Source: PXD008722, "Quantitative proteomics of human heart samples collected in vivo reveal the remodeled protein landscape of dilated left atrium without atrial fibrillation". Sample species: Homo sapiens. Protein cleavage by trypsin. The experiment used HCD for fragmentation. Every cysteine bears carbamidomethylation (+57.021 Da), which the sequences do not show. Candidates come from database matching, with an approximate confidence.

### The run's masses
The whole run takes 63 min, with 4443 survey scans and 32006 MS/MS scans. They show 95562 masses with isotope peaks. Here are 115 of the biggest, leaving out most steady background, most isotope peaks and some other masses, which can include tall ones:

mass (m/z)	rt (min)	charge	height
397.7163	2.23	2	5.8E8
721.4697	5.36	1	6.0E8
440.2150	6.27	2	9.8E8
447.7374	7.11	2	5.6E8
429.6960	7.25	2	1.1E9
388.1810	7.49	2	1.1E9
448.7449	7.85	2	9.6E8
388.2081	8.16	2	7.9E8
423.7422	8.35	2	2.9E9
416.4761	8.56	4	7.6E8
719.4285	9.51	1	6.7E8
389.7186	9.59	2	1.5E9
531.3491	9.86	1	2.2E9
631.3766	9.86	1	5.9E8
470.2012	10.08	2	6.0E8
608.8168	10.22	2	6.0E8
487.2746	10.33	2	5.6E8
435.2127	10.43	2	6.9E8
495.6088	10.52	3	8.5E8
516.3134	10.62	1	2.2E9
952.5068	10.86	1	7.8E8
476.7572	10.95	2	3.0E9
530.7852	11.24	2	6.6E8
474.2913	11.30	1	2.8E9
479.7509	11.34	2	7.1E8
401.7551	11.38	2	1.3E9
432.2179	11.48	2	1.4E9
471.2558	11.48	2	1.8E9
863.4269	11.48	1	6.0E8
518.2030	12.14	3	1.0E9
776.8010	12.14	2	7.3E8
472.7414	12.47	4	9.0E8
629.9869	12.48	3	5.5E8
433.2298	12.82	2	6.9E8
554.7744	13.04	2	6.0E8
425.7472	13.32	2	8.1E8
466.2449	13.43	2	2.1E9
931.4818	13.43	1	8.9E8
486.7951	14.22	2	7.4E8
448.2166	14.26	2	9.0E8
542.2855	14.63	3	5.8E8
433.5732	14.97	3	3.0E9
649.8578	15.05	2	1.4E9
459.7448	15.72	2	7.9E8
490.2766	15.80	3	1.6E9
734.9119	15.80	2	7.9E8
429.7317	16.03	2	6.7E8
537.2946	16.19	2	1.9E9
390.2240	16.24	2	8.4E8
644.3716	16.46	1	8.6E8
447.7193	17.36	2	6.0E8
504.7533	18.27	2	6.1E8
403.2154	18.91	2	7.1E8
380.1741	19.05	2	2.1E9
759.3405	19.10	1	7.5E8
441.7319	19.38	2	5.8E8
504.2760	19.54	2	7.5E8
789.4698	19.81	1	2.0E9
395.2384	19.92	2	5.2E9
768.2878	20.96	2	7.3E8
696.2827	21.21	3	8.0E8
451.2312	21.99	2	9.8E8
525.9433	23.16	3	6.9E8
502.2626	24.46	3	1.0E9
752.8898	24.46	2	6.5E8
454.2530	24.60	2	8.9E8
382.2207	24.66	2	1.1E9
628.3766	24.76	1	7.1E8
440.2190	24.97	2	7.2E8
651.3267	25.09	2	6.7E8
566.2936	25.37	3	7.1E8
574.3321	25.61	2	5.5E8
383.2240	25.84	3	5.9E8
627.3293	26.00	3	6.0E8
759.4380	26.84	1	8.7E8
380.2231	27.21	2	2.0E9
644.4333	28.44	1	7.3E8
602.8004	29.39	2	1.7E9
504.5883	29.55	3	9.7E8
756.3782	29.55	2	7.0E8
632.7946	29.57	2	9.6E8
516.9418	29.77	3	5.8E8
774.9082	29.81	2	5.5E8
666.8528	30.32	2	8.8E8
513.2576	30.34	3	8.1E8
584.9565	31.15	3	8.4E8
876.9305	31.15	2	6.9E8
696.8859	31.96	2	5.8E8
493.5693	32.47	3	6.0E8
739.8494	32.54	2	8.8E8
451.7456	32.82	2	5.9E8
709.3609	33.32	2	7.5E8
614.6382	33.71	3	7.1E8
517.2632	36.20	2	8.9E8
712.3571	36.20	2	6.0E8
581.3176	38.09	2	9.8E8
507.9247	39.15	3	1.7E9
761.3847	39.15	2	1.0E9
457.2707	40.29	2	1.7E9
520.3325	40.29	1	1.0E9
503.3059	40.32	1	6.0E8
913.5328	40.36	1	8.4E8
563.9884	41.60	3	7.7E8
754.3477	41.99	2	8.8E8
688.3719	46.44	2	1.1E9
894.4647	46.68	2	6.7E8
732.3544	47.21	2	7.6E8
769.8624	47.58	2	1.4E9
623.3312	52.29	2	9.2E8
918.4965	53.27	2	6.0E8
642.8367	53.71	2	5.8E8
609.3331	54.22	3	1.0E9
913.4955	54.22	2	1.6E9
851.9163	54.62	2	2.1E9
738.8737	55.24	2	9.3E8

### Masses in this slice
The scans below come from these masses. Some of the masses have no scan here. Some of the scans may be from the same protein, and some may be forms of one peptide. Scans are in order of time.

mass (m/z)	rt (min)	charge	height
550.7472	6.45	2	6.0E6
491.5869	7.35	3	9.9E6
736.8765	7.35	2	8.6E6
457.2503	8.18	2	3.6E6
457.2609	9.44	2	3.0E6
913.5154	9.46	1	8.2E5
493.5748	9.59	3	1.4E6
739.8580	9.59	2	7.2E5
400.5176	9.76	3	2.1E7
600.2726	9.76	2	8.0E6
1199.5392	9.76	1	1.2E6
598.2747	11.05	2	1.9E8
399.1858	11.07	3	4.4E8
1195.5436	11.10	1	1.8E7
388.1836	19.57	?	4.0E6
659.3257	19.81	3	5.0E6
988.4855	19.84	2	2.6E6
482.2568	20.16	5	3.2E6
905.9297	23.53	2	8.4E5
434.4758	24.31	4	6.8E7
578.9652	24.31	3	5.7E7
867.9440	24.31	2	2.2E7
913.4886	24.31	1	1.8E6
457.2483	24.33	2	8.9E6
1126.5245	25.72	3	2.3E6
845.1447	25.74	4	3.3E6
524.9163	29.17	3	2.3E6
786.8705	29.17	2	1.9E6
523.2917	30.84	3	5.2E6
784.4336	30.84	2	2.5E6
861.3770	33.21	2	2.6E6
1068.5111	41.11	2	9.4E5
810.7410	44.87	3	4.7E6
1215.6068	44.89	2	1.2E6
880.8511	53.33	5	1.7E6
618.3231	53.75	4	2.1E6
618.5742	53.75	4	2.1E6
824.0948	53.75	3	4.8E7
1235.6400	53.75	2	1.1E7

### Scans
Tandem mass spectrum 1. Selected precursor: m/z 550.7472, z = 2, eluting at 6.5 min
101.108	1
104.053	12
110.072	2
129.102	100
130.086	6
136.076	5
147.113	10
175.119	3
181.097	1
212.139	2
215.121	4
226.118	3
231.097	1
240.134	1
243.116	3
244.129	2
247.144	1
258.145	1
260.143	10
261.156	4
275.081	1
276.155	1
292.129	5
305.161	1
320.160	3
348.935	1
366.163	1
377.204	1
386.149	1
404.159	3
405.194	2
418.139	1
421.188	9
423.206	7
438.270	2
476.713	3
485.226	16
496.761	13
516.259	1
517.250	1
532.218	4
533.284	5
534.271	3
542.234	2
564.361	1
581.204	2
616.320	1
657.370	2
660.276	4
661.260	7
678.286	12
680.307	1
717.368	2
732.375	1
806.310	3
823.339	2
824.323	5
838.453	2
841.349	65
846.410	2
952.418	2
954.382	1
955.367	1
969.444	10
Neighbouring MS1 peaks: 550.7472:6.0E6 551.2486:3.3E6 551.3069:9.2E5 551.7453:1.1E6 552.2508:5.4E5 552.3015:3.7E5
Match: MKYQECNK
Certainty: confident
Protein: Serine/threonine-protein phosphatase 5 (PPP5C, P53041)
Fragment matches:
147.11,y_1
261.16,y_2
421.19,y_3
678.29,y_5
841.35,y_6
969.44,y_7
485.23,y_7 2+
260.14,b_2
423.21,b_3
680.31,b_5
954.38,b_7
129.10,y_1-H2O
130.09,y_1-NH3
244.13,y_2-NH3
404.16,y_3-NH3
532.22,y_4-H2O
660.28,y_5-H2O
661.26,y_5-NH3
823.34,y_6-H2O
824.32,y_6-NH3
952.42,y_7-NH3
476.71,y_7-NH3 2+
243.12,b_2-NH3
405.19,b_3-H2O
542.23,p-NH3 2+
275.08,int. CN
292.13,int. YQ
418.14,int. QEC
581.20,int. YQEC
101.11,K immonium
104.05,M immonium
136.08,Y immonium

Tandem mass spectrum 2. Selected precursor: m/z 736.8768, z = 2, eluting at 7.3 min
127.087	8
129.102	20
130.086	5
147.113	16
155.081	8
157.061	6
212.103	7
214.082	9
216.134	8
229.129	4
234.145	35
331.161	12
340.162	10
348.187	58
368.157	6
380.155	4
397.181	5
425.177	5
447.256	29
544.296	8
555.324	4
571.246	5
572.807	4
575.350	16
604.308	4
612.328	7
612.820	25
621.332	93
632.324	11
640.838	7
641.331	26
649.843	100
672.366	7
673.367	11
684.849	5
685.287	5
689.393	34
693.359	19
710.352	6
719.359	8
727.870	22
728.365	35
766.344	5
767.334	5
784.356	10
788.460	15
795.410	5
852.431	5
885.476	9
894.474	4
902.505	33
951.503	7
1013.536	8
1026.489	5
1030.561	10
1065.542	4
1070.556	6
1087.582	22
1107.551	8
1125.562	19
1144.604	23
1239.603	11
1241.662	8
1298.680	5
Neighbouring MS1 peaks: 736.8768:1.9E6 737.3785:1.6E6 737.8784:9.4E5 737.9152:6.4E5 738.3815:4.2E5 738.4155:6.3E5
Match: SSGPGGQNVNKVNSK
Certainty: confident
Protein: Large ribosomal subunit protein mL62 (MRPL58, Q14197)
Fragment matches:
147.11,y_1
234.15,y_2
348.19,y_3
447.26,y_4
575.35,y_5
689.39,y_6
788.46,y_7
902.51,y_8
1030.56,y_9
1087.58,y_10
544.30,y_10 2+
1144.60,y_11
572.81,y_11 2+
1241.66,y_12
621.33,y_12 2+
1298.68,y_13
649.84,y_13 2+
693.36,y_14 2+
571.25,b_7
685.29,b_8
784.36,b_9
1026.49,b_11
1125.56,b_12
1239.60,b_13
129.10,y_1-H2O
130.09,y_1-NH3
216.13,y_2-H2O
331.16,y_3-NH3
672.37,y_6-NH3
885.48,y_8-NH3
1013.54,y_9-NH3
1070.56,y_10-NH3
612.33,y_12-H2O 2+
612.82,y_12-NH3 2+
640.84,y_13-H2O 2+
641.33,y_13-NH3 2+
684.85,y_14-NH3 2+
157.06,b_2-H2O
214.08,b_3-H2O
368.16,b_5-H2O
425.18,b_6-H2O
766.34,b_9-H2O
767.33,b_9-NH3
1107.55,b_12-H2O
727.87,p-H2O 2+
728.37,p-NH3 2+
127.09,int. GP-CO
155.08,int. GP
212.10,int. GPG
340.16,int. PGGQ

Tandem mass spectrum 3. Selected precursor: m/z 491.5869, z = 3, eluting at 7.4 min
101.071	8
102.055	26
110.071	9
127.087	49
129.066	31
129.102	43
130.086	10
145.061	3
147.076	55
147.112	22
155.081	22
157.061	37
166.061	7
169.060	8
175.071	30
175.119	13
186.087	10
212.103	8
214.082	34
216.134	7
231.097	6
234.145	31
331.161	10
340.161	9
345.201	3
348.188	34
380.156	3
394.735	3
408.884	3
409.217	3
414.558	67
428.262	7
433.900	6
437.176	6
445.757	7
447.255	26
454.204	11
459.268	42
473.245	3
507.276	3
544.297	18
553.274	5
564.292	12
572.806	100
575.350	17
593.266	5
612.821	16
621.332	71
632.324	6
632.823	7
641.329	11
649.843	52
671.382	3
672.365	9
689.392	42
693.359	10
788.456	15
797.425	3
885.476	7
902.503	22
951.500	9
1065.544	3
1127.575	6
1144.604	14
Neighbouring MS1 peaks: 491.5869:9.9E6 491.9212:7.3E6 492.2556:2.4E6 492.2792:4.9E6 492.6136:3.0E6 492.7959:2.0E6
The same neutral mass as scan 2, in a different charge state and at about the same time. Shared peaks include scan 2's y_7, y_8, y_10 2+, y_11, y_11 2+, y_12 2+, y_13 2+ and y_14 2+.
Match: SSGPGGQNVNKVNSK
Certainty: confident
Protein: Large ribosomal subunit protein mL62 (MRPL58, Q14197)
Fragment matches:
147.11,y_1
234.15,y_2
348.19,y_3
447.26,y_4
575.35,y_5
689.39,y_6
345.20,y_6 2+
788.46,y_7
394.74,y_7 2+
902.50,y_8
544.30,y_10 2+
1144.60,y_11
572.81,y_11 2+
621.33,y_12 2+
414.56,y_12 3+
649.84,y_13 2+
693.36,y_14 2+
175.07,b_2
129.10,y_1-H2O
130.09,y_1-NH3
216.13,y_2-H2O
331.16,y_3-NH3
671.38,y_6-H2O
672.37,y_6-NH3
885.48,y_8-NH3
507.28,y_9-NH3 2+
1127.58,y_11-NH3
564.29,y_11-NH3 2+
612.82,y_12-NH3 2+
641.33,y_13-NH3 2+
157.06,b_2-H2O
214.08,b_3-H2O
147.08,a_2
127.09,int. GP-CO
145.06,int. SG
155.08,int. GP
186.09,int. GQ
212.10,int. GPG
340.16,int. PGGQ
454.20,int. PGGQN
553.27,int. PGGQNV
101.07,Q immonium

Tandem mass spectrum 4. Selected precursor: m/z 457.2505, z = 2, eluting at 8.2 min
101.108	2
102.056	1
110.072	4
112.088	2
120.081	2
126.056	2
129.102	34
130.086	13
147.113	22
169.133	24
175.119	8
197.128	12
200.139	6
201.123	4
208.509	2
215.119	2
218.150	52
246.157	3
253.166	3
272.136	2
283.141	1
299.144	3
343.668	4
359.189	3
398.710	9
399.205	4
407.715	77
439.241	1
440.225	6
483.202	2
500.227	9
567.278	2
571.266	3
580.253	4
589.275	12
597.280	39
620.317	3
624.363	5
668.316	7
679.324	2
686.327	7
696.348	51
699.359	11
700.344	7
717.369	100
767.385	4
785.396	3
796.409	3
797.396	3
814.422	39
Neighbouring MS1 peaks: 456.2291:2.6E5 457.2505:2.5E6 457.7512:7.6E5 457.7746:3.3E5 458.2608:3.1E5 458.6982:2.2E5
Match: VPPRMDAK
Certainty: confident
Protein: Serotransferrin (TF, P02787)
Fragment matches:
147.11,y_1
218.15,y_2
620.32,y_5
717.37,y_6
359.19,y_6 2+
814.42,y_7
407.72,y_7 2+
197.13,b_2
696.35,b_6
767.39,b_7
129.10,y_1-H2O
130.09,y_1-NH3
200.14,y_2-H2O
201.12,y_2-NH3
699.36,y_6-H2O
700.34,y_6-NH3
796.41,y_7-H2O
797.40,y_7-NH3
398.71,y_7-H2O 2+
399.21,y_7-NH3 2+
679.32,b_6-NH3
169.13,a_2
500.23,int. PRMD
571.27,int. PRMDA
597.28,int. PPRMD
668.32,int. PPRMDA
101.11,K immonium
112.09,R-NH3 immonium

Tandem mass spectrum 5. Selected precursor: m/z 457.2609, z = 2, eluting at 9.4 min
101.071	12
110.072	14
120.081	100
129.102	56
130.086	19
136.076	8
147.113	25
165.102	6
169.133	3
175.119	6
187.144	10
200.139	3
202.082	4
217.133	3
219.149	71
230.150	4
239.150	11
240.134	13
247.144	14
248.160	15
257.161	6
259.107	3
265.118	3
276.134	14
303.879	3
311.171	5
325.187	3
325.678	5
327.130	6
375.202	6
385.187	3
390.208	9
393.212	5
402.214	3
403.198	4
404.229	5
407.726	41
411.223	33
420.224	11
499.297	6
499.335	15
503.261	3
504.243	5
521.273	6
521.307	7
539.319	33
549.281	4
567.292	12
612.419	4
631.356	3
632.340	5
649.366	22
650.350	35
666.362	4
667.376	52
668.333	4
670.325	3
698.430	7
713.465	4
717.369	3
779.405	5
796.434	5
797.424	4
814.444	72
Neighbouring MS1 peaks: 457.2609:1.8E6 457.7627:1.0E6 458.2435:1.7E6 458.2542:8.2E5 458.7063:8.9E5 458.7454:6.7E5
Match: VFQKYTK
Certainty: confident
Protein: Annexin A1 (ANXA1, P04083)
Fragment matches:
147.11,y_1
248.16,y_2
411.22,y_3
539.32,y_4
667.38,y_5
814.44,y_6
407.73,y_6 2+
247.14,b_2
375.20,b_3
666.36,b_5
129.10,y_1-H2O
130.09,y_1-NH3
230.15,y_2-H2O
393.21,y_3-H2O
521.31,y_4-H2O
649.37,y_5-H2O
650.35,y_5-NH3
325.19,y_5-H2O 2+
325.68,y_5-NH3 2+
796.43,y_6-H2O
797.42,y_6-NH3
219.15,a_2
257.16,int. QK
265.12,int. YT
276.13,int. FQ
404.23,int. FQK
420.22,int. QKY
521.27,int. QKYT
567.29,int. FQKY
101.07,Q immonium
120.08,F immonium
136.08,Y immonium

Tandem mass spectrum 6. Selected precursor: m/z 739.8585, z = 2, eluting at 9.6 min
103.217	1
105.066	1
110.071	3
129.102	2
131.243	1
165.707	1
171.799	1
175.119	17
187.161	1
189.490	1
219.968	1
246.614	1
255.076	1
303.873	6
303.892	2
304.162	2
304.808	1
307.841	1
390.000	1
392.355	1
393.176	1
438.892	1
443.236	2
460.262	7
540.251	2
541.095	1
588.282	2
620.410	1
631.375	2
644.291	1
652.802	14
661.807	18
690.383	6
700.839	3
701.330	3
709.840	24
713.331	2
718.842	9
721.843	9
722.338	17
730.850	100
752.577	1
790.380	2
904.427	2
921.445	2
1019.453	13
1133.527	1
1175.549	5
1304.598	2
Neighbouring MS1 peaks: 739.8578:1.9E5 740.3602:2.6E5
Match: SFGNRVENDRER
Certainty: probable
Protein: SR-related and CTD-associated factor 4 (SCAF4, O95104)
Fragment matches:
175.12,y_1
304.16,y_2
460.26,y_3
790.38,b_7
904.43,b_8
1019.45,b_9
1175.55,b_10
588.28,b_10 2+
1304.60,b_11
652.80,b_11 2+
443.24,y_3-NH3
644.29,b_11-NH3 2+
730.85,p-H2O 2+

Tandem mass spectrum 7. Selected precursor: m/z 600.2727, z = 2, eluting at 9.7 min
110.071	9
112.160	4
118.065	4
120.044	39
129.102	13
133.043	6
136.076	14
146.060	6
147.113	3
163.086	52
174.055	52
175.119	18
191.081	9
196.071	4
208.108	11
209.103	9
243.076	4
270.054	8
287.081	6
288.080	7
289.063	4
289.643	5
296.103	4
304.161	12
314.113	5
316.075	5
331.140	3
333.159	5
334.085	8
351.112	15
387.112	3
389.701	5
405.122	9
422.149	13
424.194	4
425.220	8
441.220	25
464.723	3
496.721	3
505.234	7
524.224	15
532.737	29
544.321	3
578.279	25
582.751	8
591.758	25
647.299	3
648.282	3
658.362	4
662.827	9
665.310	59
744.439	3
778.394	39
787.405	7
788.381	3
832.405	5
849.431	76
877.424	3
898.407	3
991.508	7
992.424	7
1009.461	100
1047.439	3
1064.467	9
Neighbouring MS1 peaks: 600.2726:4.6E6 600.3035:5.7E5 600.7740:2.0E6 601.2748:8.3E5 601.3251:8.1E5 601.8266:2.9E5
Match: W(kyn)CALSHHER
Certainty: probable
Protein: Serotransferrin (TF, P02787)
Fragment matches:
175.12,y_1
304.16,y_2
441.22,y_3
578.28,y_4
289.64,y_4 2+
665.31,y_5
333.16,y_5 2+
778.39,y_6
389.70,y_6 2+
849.43,y_7
425.22,y_7 2+
1009.46,y_8
505.23,y_8 2+
351.11,b_2
422.15,b_3
424.19,y_3-NH3
647.30,y_5-H2O
648.28,y_5-NH3
832.41,y_7-NH3
496.72,y_8-NH3 2+
163.09,a_1
591.76,p-NH3 2+
110.07,H immonium
133.04,C(cam) immonium

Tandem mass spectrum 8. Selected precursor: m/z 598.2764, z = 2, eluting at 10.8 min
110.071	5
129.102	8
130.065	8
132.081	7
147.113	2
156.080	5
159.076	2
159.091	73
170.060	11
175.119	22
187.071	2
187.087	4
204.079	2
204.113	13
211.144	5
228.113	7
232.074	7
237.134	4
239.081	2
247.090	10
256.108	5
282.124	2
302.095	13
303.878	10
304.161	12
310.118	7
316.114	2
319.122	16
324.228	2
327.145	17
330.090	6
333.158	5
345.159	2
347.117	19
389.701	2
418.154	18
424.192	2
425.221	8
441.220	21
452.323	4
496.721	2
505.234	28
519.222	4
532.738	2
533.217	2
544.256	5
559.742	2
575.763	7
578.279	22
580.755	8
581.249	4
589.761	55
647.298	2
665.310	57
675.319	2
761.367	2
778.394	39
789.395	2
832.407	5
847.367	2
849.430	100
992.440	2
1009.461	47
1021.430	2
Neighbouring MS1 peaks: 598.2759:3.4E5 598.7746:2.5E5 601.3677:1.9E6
Relative to scan 7, this peptide measures about 3.99 Da lighter. The peaks in common include that scan's y_5, y_5 2+, y_6, y_6 2+, y_7, y_7 2+, y_8 and y_8 2+. Shifted by that mass: scan 7's b_2 to 347.12, b_3 to 418.15.
Match: WCALSHHER
Certainty: confident
Protein: Serotransferrin (TF, P02787)
Fragment matches:
175.12,y_1
304.16,y_2
441.22,y_3
578.28,y_4
665.31,y_5
333.16,y_5 2+
778.39,y_6
389.70,y_6 2+
849.43,y_7
425.22,y_7 2+
1009.46,y_8
505.23,y_8 2+
347.12,b_2
418.15,b_3
1021.43,b_8
424.19,y_3-NH3
647.30,y_5-H2O
761.37,y_6-NH3
832.41,y_7-NH3
992.44,y_8-NH3
496.72,y_8-NH3 2+
319.12,a_2
589.76,p-NH3 2+
204.08,int. CA-CO
232.07,int. CA
345.16,int. CAL
110.07,H immonium
159.09,W immonium

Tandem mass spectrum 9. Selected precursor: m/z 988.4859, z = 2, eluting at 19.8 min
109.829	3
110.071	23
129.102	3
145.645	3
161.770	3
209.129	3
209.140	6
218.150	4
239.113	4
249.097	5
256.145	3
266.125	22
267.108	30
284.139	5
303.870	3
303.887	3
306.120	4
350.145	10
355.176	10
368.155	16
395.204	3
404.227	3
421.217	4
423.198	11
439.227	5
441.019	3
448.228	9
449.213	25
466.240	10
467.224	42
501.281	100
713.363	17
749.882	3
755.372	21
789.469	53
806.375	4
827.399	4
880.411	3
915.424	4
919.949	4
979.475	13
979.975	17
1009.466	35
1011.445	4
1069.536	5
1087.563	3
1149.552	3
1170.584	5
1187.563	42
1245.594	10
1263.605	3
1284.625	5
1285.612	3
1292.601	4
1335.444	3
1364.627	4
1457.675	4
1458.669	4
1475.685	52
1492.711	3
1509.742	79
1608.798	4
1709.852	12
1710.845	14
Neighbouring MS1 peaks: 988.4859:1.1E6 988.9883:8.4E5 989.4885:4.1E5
Match: HQ(deam)TVPQNTGGKNPDPWAK
Certainty: probable
Protein: Serotransferrin (TF, P02787)
Fragment matches:
218.15,y_2
404.23,y_3
501.28,y_4
713.36,y_6
827.40,y_7
1069.54,y_10
1170.58,y_11
1284.63,y_12
1509.74,y_14
755.37,y_14 2+
1608.80,y_15
1709.85,y_16
919.95,y_17 2+
267.11,b_2
368.16,b_3
467.22,b_4
806.38,b_7
1149.55,b_11
1263.61,b_12
1475.69,b_14
915.42,b_17 2+
129.10,y_1-H2O
1492.71,y_14-NH3
249.10,b_2-H2O
350.15,b_3-H2O
449.21,b_4-H2O
1245.59,b_12-H2O
1457.68,b_14-H2O
1458.67,b_14-NH3
239.11,a_2
439.23,a_4
979.48,p-H2O 2+
979.98,p-NH3 2+
256.15,int. PW-CO
284.14,int. PW
355.18,int. PWA
110.07,H immonium
1710.85,y_16 13C

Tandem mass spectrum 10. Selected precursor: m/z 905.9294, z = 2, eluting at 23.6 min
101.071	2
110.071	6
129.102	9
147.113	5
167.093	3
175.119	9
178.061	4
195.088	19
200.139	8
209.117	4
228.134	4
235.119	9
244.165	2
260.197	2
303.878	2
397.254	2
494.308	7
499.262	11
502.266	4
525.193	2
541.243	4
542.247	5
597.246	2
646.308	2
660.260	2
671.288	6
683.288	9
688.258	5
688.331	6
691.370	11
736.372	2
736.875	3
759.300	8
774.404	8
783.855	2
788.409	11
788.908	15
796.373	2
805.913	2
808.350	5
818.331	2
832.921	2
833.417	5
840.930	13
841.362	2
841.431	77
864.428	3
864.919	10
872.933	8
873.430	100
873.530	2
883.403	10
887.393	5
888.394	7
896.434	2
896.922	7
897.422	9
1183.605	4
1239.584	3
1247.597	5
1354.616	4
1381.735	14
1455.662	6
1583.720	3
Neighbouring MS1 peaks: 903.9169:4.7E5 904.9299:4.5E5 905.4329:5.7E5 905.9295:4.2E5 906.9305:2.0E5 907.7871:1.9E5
Match: NIQTDNNKSIGCFGSR
Certainty: probable
Protein: Plakophilin-2 (PKP2, Q99959)
Fragment matches:
175.12,y_1
683.29,y_6
796.37,y_7
883.40,y_8
1239.58,y_11
1354.62,y_12
1455.66,y_13
1583.72,y_14
228.13,b_2
783.86,y_14-NH3 2+
200.14,a_2
896.92,p-H2O 2+
897.42,p-NH3 2+
101.07,Q immonium

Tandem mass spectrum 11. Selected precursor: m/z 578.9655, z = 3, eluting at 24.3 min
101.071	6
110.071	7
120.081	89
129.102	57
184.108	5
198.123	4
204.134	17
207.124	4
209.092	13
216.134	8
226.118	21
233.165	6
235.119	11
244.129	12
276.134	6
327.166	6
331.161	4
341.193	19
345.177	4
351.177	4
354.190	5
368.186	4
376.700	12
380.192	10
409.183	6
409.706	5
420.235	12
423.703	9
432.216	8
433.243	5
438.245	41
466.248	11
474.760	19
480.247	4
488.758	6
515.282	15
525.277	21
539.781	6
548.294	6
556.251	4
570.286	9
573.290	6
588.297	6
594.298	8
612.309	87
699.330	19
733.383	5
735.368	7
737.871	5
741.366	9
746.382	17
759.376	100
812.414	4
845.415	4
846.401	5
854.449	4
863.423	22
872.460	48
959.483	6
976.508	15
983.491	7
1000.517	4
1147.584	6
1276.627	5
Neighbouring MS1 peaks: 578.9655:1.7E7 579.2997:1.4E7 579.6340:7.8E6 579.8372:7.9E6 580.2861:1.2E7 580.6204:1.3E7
Match: DKSKEFQLFSSPHGK
Certainty: confident
Protein: Serotransferrin (TF, P02787)
Fragment matches:
204.13,y_2
341.19,y_3
438.25,y_4
525.28,y_5
612.31,y_6
759.38,y_7
380.19,y_7 2+
872.46,y_8
1000.52,y_9
1147.58,y_10
1276.63,y_11
746.38,y_13 2+
244.13,b_2
331.16,b_3
588.30,b_5
735.37,b_6
368.19,b_6 2+
863.42,b_7
432.22,b_7 2+
976.51,b_8
488.76,b_8 2+
129.10,y_1-H2O
420.24,y_4-H2O
594.30,y_6-H2O
741.37,y_7-H2O
854.45,y_8-H2O
983.49,y_9-NH3
737.87,y_13-NH3 2+
226.12,b_2-H2O
570.29,b_5-H2O
845.42,b_7-H2O
846.40,b_7-NH3
423.70,b_7-NH3 2+
959.48,b_8-NH3
480.25,b_8-NH3 2+
216.13,a_2
573.29,p-NH3 3+
207.12,int. PH-CO
235.12,int. PH
276.13,int. FQ
327.17,int. SKE-H2O
345.18,int. SKE
409.18,int. SSPH
101.07,Q immonium
110.07,H immonium
120.08,F immonium

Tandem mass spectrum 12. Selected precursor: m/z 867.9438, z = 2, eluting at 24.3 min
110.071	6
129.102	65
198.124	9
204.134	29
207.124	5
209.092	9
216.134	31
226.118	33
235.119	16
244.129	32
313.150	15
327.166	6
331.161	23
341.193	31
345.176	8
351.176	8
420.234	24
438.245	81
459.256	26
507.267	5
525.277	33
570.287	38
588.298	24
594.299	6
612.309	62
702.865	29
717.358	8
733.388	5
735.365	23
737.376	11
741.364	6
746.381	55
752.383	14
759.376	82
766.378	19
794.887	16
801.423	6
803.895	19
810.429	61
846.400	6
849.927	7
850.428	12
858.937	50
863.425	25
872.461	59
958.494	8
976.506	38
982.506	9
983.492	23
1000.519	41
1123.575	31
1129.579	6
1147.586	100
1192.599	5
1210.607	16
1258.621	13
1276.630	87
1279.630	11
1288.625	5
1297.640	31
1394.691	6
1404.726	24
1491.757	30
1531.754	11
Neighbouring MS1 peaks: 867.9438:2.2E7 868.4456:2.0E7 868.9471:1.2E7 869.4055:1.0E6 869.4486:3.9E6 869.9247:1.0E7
Same neutral mass as scan 11, in a different charge state and at about the same time. Shared peaks include that scan's y_5, y_6, y_7, y_8, y_9, y_10, y_11 and y_13 2+.
Match: DKSKEFQLFSSPHGK
Certainty: confident
Protein: Serotransferrin (TF, P02787)
Fragment matches:
204.13,y_2
341.19,y_3
438.25,y_4
525.28,y_5
612.31,y_6
759.38,y_7
872.46,y_8
1000.52,y_9
1147.59,y_10
1276.63,y_11
1404.73,y_12
702.87,y_12 2+
1491.76,y_13
746.38,y_13 2+
810.43,y_14 2+
244.13,b_2
331.16,b_3
459.26,b_4
588.30,b_5
735.37,b_6
863.43,b_7
976.51,b_8
1123.58,b_9
1210.61,b_10
1297.64,b_11
1394.69,b_12
1531.75,b_13
766.38,b_13 2+
794.89,b_14 2+
129.10,y_1-H2O
420.23,y_4-H2O
507.27,y_5-H2O
594.30,y_6-H2O
741.36,y_7-H2O
982.51,y_9-H2O
983.49,y_9-NH3
1129.58,y_10-H2O
1258.62,y_11-H2O
737.38,y_13-H2O 2+
801.42,y_14-H2O 2+
226.12,b_2-H2O
313.15,b_3-H2O
570.29,b_5-H2O
717.36,b_6-H2O
846.40,b_7-NH3
958.49,b_8-H2O
1192.60,b_10-H2O
1279.63,b_11-H2O
216.13,a_2
858.94,p-H2O 2+
207.12,int. PH-CO
235.12,int. PH
327.17,int. SKE-H2O
345.18,int. SKE
110.07,H immonium

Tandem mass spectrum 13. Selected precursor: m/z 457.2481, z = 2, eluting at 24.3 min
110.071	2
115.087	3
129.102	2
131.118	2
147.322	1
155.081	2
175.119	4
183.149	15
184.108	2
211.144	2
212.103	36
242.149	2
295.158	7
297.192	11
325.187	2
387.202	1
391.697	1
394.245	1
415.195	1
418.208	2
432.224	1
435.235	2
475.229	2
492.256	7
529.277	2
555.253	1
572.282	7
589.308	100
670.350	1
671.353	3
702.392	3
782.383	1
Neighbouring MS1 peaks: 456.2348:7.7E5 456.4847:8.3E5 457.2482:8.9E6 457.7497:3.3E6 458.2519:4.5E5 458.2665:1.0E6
Match: GGPLPGPYR
Certainty: confident
Protein: Carbonic anhydrase 3 (CA3, P07451)
Fragment matches:
175.12,y_1
435.24,y_3
492.26,y_4
589.31,y_5
295.16,y_5 2+
702.39,y_6
212.10,b_3
325.19,b_4
418.21,y_3-NH3
475.23,y_4-NH3
572.28,y_5-NH3
184.11,a_3
297.19,a_4
155.08,int. GP
183.15,int. PL-CO
211.14,int. PL
415.20,int. PGPY

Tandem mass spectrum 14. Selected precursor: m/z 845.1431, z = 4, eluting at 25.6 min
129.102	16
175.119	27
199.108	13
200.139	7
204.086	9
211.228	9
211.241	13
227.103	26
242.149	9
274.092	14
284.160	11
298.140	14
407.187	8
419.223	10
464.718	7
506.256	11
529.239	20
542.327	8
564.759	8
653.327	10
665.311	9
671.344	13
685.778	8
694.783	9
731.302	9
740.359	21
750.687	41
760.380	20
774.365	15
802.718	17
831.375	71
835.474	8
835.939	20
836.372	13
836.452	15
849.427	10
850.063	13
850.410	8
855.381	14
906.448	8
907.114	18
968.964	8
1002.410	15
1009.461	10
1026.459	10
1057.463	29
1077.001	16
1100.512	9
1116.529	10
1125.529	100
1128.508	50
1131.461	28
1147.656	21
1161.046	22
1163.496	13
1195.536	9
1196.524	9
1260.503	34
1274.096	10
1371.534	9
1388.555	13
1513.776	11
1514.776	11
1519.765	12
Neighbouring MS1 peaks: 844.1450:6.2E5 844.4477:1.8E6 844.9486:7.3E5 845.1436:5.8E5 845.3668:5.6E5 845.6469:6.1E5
Compared with scan 8, this peptide measures about 2182.01 Da heavier. Shared peaks include that scan's y_1, y_5, y_7 and y_8.
Match: NLREGTCPEAPTDECKPVKWCALSHHER
Certainty: probable
Protein: Serotransferrin (TF, P02787)
Fragment matches:
175.12,y_1
665.31,y_5
849.43,y_7
1009.46,y_8
1195.54,y_9
1519.77,y_12
760.38,y_12 2+
968.96,y_15 2+
1077.00,y_17 2+
1125.53,y_18 2+
750.69,y_18 3+
1161.05,y_19 2+
774.37,y_19 3+
1274.10,y_21 2+
671.34,b_6
831.38,b_7
464.72,b_8 2+
1057.46,b_9
529.24,b_9 2+
1128.51,b_10
564.76,b_10 2+
1116.53,y_18-H2O 2+
407.19,b_7-H2O 2+
200.14,a_2
1100.51,a_10
199.11,int. PT
227.10,int. PE
298.14,int. PEA
731.30,int. PTDECK

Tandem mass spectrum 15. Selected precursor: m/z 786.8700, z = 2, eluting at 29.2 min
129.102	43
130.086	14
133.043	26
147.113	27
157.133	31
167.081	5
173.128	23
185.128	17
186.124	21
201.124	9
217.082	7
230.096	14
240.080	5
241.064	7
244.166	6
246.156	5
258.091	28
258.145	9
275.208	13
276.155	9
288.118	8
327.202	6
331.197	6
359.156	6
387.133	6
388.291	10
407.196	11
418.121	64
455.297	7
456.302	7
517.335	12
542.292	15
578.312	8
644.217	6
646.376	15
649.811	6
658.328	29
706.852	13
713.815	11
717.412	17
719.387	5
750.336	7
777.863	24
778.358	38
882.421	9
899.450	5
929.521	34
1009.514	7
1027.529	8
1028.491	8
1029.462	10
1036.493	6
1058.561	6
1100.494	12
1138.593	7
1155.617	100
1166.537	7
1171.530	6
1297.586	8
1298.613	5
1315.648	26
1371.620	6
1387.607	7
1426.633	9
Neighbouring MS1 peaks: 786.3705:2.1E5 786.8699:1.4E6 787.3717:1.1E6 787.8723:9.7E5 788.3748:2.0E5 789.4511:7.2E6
Match: CPCPEPLRGVMEK
Certainty: confident
Protein: Ubiquitin-conjugating enzyme E2 Z (UBE2Z, Q9H832)
Fragment matches:
147.11,y_1
276.16,y_2
407.20,y_3
719.39,y_6
929.52,y_8
1058.56,y_9
1155.62,y_10
578.31,y_10 2+
1315.65,y_11
658.33,y_11 2+
706.85,y_12 2+
258.09,b_2
418.12,b_3
644.22,b_5
1166.54,b_10
1297.59,b_11
1426.63,b_12
713.82,b_12 2+
129.10,y_1-H2O
130.09,y_1-NH3
258.15,y_2-H2O
1138.59,y_10-NH3
1298.61,y_11-NH3
649.81,y_11-NH3 2+
240.08,b_2-H2O
133.04,a_1
230.10,a_2
777.86,p-H2O 2+
778.36,p-NH3 2+
387.13,int. CPE

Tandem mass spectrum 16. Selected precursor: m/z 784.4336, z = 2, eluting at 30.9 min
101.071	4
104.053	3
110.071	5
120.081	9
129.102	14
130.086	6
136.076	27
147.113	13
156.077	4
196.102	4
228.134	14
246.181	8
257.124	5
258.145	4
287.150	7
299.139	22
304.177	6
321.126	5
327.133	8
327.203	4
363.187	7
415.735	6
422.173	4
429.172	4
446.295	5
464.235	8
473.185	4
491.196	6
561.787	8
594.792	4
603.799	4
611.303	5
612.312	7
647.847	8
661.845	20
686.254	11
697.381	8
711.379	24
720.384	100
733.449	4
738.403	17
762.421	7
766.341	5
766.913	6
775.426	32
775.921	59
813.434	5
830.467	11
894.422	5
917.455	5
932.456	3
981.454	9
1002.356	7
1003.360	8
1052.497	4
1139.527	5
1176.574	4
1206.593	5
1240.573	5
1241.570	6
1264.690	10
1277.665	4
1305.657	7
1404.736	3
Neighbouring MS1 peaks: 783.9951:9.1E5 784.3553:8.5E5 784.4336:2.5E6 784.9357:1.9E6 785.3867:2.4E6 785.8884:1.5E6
Match: FRAALRDYETVVK
Certainty: confident
Protein: Serine/threonine-protein phosphatase 5 (PPP5C, P53041)
Fragment matches:
147.11,y_1
246.18,y_2
446.30,y_4
738.40,y_6
1264.69,y_11
304.18,b_2
830.47,b_7
415.74,b_7 2+
561.79,b_9 2+
612.31,b_10 2+
661.85,b_11 2+
711.38,b_12 2+
129.10,y_1-H2O
130.09,y_1-NH3
287.15,b_2-NH3
813.43,b_7-NH3
1206.59,b_10-NH3
603.80,b_10-NH3 2+
1305.66,b_11-NH3
1404.74,b_12-NH3
775.43,p-H2O 2+
775.92,p-NH3 2+
120.08,F immonium
136.08,Y immonium
Likely co-fragmented peptide: YYTSASGDEM(ox)VSLK, charge 2, m/z 783.85; its peaks: b_2 327.13, y_8 894.42, y_9 981.45, y_10 1052.50, y_11 1139.53, y_12 1240.57

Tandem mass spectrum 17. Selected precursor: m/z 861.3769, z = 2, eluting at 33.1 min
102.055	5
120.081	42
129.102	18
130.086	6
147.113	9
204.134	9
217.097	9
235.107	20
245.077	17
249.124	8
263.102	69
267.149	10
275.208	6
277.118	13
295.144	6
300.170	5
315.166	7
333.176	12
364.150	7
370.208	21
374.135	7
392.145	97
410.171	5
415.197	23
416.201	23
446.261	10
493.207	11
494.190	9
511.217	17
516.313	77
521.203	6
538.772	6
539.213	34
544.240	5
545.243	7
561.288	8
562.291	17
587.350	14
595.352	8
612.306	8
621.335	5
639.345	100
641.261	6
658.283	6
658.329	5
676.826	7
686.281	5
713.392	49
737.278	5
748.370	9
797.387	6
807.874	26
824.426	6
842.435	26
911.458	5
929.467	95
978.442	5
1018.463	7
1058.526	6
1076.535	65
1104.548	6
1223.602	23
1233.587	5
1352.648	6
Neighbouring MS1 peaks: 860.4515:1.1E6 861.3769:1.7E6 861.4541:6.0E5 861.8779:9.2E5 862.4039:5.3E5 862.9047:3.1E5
Match: unknown

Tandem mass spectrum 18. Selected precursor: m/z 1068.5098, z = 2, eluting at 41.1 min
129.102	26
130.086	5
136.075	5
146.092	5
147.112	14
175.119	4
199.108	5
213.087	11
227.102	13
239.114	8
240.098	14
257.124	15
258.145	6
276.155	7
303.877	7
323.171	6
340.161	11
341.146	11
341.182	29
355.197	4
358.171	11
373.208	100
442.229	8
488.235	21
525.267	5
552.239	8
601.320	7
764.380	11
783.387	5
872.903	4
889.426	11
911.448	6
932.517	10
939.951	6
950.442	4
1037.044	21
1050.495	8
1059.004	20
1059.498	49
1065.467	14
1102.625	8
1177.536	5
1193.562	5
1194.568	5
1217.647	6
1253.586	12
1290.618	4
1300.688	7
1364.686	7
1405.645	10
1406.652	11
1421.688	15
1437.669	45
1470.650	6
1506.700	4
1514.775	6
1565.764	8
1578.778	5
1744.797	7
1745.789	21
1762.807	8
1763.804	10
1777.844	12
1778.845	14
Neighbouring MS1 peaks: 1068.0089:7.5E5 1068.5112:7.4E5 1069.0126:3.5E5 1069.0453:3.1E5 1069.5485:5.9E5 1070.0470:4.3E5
Match: QQTPDKPSPNMFYIDPEK selected as M+1
Certainty: confident
Protein: Cadherin-13 (CDH13, P55290)
Fragment matches:
147.11,y_1
276.16,y_2
373.21,y_3
488.24,y_4
601.32,y_5
764.38,y_6
911.45,y_7
1253.59,y_10
1437.67,y_12
1565.76,y_13
783.39,y_13 2+
1777.84,y_15
889.43,y_15 2+
939.95,y_16 2+
257.12,b_2
358.17,b_3
1762.81,b_15
129.10,y_1-H2O
130.09,y_1-NH3
258.15,y_2-H2O
355.20,y_3-H2O
239.11,b_2-H2O
240.10,b_2-NH3
340.16,b_3-H2O
341.15,b_3-NH3
552.24,b_5-H2O
1744.80,b_15-H2O
1745.79,b_15-NH3
872.90,b_15-H2O 2+
1059.00,p-H2O 2+
1059.50,p-NH3 2+
199.11,int. TP
213.09,int. PD
227.10,int. PE
341.18,int. PDK
442.23,int. TPDK
525.27,int. PDKPS
136.08,Y immonium
1763.80,b_15 13C
1778.85,y_15 13C

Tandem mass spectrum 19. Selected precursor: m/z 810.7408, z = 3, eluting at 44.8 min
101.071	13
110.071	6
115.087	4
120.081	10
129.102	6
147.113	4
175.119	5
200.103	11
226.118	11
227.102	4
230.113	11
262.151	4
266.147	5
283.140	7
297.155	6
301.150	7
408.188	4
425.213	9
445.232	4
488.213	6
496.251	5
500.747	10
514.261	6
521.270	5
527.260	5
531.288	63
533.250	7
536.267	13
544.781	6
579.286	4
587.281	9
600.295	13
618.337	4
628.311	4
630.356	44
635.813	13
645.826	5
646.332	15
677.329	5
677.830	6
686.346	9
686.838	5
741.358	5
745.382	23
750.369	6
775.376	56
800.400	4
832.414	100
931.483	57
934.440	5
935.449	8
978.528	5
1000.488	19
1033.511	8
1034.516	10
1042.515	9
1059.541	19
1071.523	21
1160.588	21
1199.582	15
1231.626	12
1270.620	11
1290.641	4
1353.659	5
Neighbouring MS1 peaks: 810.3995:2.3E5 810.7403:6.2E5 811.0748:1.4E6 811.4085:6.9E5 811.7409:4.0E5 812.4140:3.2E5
Match: FTFHLEPQAQATQVSDVPATSR
Certainty: confident
Protein: Coiled-coil domain-containing protein 22 (CCDC22, O60826)
Fragment matches:
175.12,y_1
262.15,y_2
531.29,y_5
266.15,y_5 2+
630.36,y_6
745.38,y_7
832.41,y_8
931.48,y_9
1059.54,y_10
1160.59,y_11
1231.63,y_12
533.25,b_4
646.33,b_5
775.38,b_6
1000.49,b_8
500.75,b_8 2+
1071.52,b_9
536.27,b_9 2+
1199.58,b_10
600.30,b_10 2+
1270.62,b_11
635.81,b_11 2+
750.37,b_13 2+
1034.52,b_19 2+
514.26,y_5-NH3
1042.52,y_10-NH3
521.27,y_10-H2O 2+
527.26,b_9-H2O 2+
1353.66,b_12-H2O
677.33,b_12-H2O 2+
677.83,b_12-NH3 2+
741.36,b_13-H2O 2+
618.34,a_5
200.10,int. QA
226.12,int. PQ
227.10,int. EP
230.11,int. TQ
283.14,int. QAT-H2O
297.16,int. PQA
301.15,int. QAT
425.21,int. PQAQ
496.25,int. PQAQA
101.07,Q immonium
110.07,H immonium
120.08,F immonium

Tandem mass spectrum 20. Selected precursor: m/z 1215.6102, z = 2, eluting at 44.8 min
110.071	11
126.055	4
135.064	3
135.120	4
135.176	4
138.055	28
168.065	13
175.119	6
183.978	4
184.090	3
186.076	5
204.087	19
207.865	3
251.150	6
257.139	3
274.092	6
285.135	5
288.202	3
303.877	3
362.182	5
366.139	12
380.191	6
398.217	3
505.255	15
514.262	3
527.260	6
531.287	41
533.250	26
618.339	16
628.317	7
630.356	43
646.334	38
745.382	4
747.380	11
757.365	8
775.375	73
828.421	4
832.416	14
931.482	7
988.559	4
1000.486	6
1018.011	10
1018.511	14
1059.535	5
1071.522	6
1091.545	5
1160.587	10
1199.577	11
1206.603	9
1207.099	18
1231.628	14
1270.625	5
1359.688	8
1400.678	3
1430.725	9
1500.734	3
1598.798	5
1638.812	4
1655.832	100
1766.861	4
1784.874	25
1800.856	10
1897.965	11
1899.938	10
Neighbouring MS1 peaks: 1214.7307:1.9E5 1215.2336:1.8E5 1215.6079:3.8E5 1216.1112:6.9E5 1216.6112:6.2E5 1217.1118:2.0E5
The same neutral mass as scan 19, at another charge and at about the same time. Shared peaks include that scan's y_5, y_6, y_7, y_8, y_9, y_10, y_11 and y_12.
Match: FTFHLEPQAQATQVSDVPATSR
Certainty: confident
Protein: Coiled-coil domain-containing protein 22 (CCDC22, O60826)
Fragment matches:
175.12,y_1
531.29,y_5
630.36,y_6
745.38,y_7
832.42,y_8
931.48,y_9
1059.54,y_10
1160.59,y_11
1231.63,y_12
1359.69,y_13
1430.73,y_14
1655.83,y_16
828.42,y_16 2+
1784.87,y_17
1897.97,y_18
1018.01,y_19 2+
1091.55,y_20 2+
533.25,b_4
646.33,b_5
775.38,b_6
1000.49,b_8
1071.52,b_9
1199.58,b_10
1270.63,b_11
1598.80,b_14
1800.86,b_16
514.26,y_5-NH3
1638.81,y_16-NH3
1766.86,y_17-H2O
628.32,b_5-H2O
757.37,b_6-H2O
505.26,a_4
618.34,a_5
747.38,a_6
1206.60,p-H2O 2+
1207.10,p-NH3 2+
251.15,int. HL
257.14,int. FH-CO
285.14,int. FH
362.18,int. HLE-H2O
380.19,int. HLE
398.22,int. FHL
527.26,int. FHLE
110.07,H immonium
1018.51,y_19 2+ 13C

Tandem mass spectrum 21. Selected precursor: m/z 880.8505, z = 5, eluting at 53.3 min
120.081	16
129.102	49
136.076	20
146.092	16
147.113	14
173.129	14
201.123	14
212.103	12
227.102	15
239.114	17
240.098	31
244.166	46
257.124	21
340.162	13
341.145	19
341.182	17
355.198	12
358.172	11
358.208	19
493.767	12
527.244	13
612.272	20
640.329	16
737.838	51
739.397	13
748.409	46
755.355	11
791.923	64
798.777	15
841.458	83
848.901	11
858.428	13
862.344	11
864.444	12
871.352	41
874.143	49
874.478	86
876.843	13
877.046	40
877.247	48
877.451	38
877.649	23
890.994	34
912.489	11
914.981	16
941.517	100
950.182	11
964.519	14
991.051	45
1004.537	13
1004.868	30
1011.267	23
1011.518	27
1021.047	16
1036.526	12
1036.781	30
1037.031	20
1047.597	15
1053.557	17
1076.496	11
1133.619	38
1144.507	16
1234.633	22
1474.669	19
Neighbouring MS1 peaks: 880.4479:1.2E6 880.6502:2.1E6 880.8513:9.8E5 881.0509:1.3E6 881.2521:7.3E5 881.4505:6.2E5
Match: QQTPDKPSPNM(ox)FYIDPEKGDIVTVVSPALLDRETLENPK selected as M+2
Certainty: probable
Competing matches: QQTPDKPSPNMFYIDP(ox)EKGDIVTVVSPALLDRETLENPK selected as M+2 (unlikely)
The doubt is over which residue is modified.
Protein: Cadherin-13 (CDH13, P55290)
Fragment matches (first sequence):
147.11,y_1
244.17,y_2
358.21,y_3
493.77,y_8 2+
748.41,y_13 2+
791.92,y_14 2+
841.46,y_15 2+
890.99,y_16 2+
941.52,y_17 2+
991.05,y_18 2+
1047.60,y_19 2+
1133.62,y_21 2+
798.78,y_22 3+
874.14,y_24 3+
912.49,y_25 3+
950.18,y_26 3+
1004.54,y_27 3+
1053.56,y_28 3+
257.12,b_2
358.17,b_3
129.10,y_1-H2O
341.18,y_3-NH3
739.40,y_13-H2O 2+
239.11,b_2-H2O
240.10,b_2-NH3
340.16,b_3-H2O
341.15,b_3-NH3
1076.50,b_10-NH3
612.27,b_11-NH3 2+
1144.51,b_20-NH3 2+
876.84,p-H2O 5+
877.05,p-NH3 5+
173.13,int. VT-CO
201.12,int. VT
212.10,int. PN
227.10,int. PE
355.20,int. PEK
527.24,int. PEKGD
640.33,int. PEKGDI
120.08,F immonium
136.08,Y immonium
874.48,y_24 3+ 13C
877.25,p-NH3 5+ 13C
877.45,p-NH3 5+ 13C2
877.65,p-NH3 5+ 13C3
1004.87,y_27 3+ 13C

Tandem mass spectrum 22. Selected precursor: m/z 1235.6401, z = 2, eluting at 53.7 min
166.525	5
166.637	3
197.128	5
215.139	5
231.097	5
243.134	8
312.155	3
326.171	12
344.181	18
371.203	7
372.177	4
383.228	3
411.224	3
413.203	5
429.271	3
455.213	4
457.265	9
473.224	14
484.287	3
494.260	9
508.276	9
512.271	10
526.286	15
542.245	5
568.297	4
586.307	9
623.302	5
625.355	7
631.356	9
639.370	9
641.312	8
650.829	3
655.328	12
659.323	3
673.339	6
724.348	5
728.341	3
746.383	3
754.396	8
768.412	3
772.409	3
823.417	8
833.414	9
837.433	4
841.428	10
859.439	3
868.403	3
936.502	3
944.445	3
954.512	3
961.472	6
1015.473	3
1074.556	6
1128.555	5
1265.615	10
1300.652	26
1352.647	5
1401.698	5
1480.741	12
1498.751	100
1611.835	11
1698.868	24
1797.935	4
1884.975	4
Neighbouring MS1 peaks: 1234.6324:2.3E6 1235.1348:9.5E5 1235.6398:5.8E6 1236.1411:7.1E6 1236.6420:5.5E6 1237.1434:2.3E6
Match: ITELESVSLPTPEIQSDFLHSK
Certainty: confident
Protein: Isoform 4 of Microtubule-associated protein 4 (MAP4, P27816-4)
Fragment matches:
371.20,y_3
484.29,y_4
631.36,y_5
746.38,y_6
833.41,y_7
961.47,y_8
1074.56,y_9
1300.65,y_11
650.83,y_11 2+
1401.70,y_12
1498.75,y_13
1611.84,y_14
1698.87,y_15
1797.94,y_16
1884.98,y_17
215.14,b_2
344.18,b_3
457.27,b_4
586.31,b_5
673.34,b_6
772.41,b_7
859.44,b_8
944.45,y_8-NH3
1480.74,y_13-H2O
197.13,b_2-H2O
326.17,b_3-H2O
568.30,b_5-H2O
655.33,b_6-H2O
754.40,b_7-H2O
841.43,b_8-H2O
954.51,b_9-H2O
429.27,a_4
231.10,int. TE
243.13,int. EL
372.18,int. ELE
473.22,int. TELE

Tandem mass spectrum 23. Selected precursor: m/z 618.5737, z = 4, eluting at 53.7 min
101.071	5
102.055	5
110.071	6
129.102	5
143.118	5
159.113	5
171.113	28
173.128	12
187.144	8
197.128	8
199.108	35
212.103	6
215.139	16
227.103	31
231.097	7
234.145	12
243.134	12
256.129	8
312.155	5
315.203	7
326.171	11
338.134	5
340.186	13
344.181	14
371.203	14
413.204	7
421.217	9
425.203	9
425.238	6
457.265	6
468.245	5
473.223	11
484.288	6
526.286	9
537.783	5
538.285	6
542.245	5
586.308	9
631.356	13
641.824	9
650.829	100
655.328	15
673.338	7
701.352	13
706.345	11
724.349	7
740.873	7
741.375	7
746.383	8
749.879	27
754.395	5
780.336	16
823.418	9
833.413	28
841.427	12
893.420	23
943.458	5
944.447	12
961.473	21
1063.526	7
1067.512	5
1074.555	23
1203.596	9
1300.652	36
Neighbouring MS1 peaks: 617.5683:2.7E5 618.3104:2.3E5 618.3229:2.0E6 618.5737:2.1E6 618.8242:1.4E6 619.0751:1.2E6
Match: ITELESVSLPTPEIQSDFLHSK selected as M+1
Certainty: confident
Protein: Isoform 4 of Microtubule-associated protein 4 (MAP4, P27816-4)
Fragment matches:
234.15,y_2
371.20,y_3
484.29,y_4
631.36,y_5
746.38,y_6
833.41,y_7
961.47,y_8
1074.56,y_9
537.78,y_9 2+
1203.60,y_10
1300.65,y_11
650.83,y_11 2+
701.35,y_12 2+
749.88,y_13 2+
215.14,b_2
344.18,b_3
457.27,b_4
586.31,b_5
673.34,b_6
129.10,y_1-H2O
943.46,y_8-H2O
944.45,y_8-NH3
641.82,y_11-H2O 2+
740.87,y_13-H2O 2+
197.13,b_2-H2O
326.17,b_3-H2O
655.33,b_6-H2O
754.40,b_7-H2O
841.43,b_8-H2O
187.14,a_2
171.11,int. PT-CO
199.11,int. PT
227.10,int. PE
231.10,int. TE
243.13,int. EL
340.19,int. PEI
425.20,int. PTPE
468.25,int. PEIQ
473.22,int. TELE
538.29,int. PTPEI
101.07,Q immonium
102.06,E immonium
110.07,H immonium
741.38,y_13-H2O 2+ 13C

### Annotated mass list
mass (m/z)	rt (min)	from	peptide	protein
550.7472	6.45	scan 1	MKYQECNK	PPP5C
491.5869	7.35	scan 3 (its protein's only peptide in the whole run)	SSGPGGQNVNKVNSK	MRPL58 (rests on one peptide)
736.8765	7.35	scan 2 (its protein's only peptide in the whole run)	SSGPGGQNVNKVNSK	MRPL58 (rests on one peptide)
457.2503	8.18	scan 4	VPPRMDAK	TF
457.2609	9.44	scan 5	VFQKYTK	ANXA1
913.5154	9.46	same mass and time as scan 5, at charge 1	VFQKYTK	ANXA1
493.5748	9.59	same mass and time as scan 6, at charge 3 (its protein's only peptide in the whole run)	SFGNRVENDRER	SCAF4 (rests on one peptide)
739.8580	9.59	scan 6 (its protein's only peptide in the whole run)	SFGNRVENDRER	SCAF4 (rests on one peptide)
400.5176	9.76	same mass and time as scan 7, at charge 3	W(kyn)CALSHHER	TF
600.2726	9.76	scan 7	W(kyn)CALSHHER	TF
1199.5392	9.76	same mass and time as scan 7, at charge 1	W(kyn)CALSHHER	TF
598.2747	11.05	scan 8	WCALSHHER	TF
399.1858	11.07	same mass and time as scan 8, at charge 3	WCALSHHER	TF
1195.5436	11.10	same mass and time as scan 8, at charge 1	WCALSHHER	TF
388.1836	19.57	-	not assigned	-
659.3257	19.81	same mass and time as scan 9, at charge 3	HQ(deam)TVPQNTGGKNPDPWAK	TF
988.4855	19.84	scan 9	HQ(deam)TVPQNTGGKNPDPWAK	TF
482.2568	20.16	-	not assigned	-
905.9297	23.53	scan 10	NIQTDNNKSIGCFGSR	PKP2
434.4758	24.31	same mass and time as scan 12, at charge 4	DKSKEFQLFSSPHGK	TF
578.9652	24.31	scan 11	DKSKEFQLFSSPHGK	TF
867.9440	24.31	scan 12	DKSKEFQLFSSPHGK	TF
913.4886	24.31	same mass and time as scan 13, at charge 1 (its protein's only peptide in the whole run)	GGPLPGPYR	CA3 (rests on one peptide)
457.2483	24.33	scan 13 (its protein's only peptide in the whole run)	GGPLPGPYR	CA3 (rests on one peptide)
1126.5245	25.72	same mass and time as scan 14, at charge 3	NLREGTCPEAPTDECKPVKWCALSHHER	TF
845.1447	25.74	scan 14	NLREGTCPEAPTDECKPVKWCALSHHER	TF
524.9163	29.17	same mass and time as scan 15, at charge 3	CPCPEPLRGVMEK	UBE2Z
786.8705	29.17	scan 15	CPCPEPLRGVMEK	UBE2Z
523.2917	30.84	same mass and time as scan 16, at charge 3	FRAALRDYETVVK	PPP5C
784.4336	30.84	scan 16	FRAALRDYETVVK	PPP5C
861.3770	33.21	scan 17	not assigned	-
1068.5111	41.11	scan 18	QQTPDKPSPNMFYIDPEK selected as M+1	CDH13
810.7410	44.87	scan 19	FTFHLEPQAQATQVSDVPATSR	CCDC22
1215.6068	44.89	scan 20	FTFHLEPQAQATQVSDVPATSR	CCDC22
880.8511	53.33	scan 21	QQTPDKPSPNM(ox)FYIDPEKGDIVTVVSPALLDRETLENPK selected as M+2 (site uncertain)	CDH13
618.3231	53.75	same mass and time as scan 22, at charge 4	ITELESVSLPTPEIQSDFLHSK	MAP4
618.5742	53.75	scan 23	ITELESVSLPTPEIQSDFLHSK selected as M+1	MAP4
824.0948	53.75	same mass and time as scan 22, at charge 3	ITELESVSLPTPEIQSDFLHSK	MAP4
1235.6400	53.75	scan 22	ITELESVSLPTPEIQSDFLHSK	MAP4

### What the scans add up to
- Scans 1 and 16: 2 peptides of Serine/threonine-protein phosphatase 5 (PPP5C, P53041). These scans cover residues 112-124 and 134-141 of its 499 residues.
- Scans 4, 7, 8, 9, 11, 12 and 14: 5 peptides of Serotransferrin (TF, P02787). These scans cover residues 296-310, 324-331, 344-371 and 554-571 of its 698 residues.
- Scans 18 and 21: 2 peptides of Cadherin-13 (CDH13, P55290). These scans cover residues 288-326 of its 713 residues.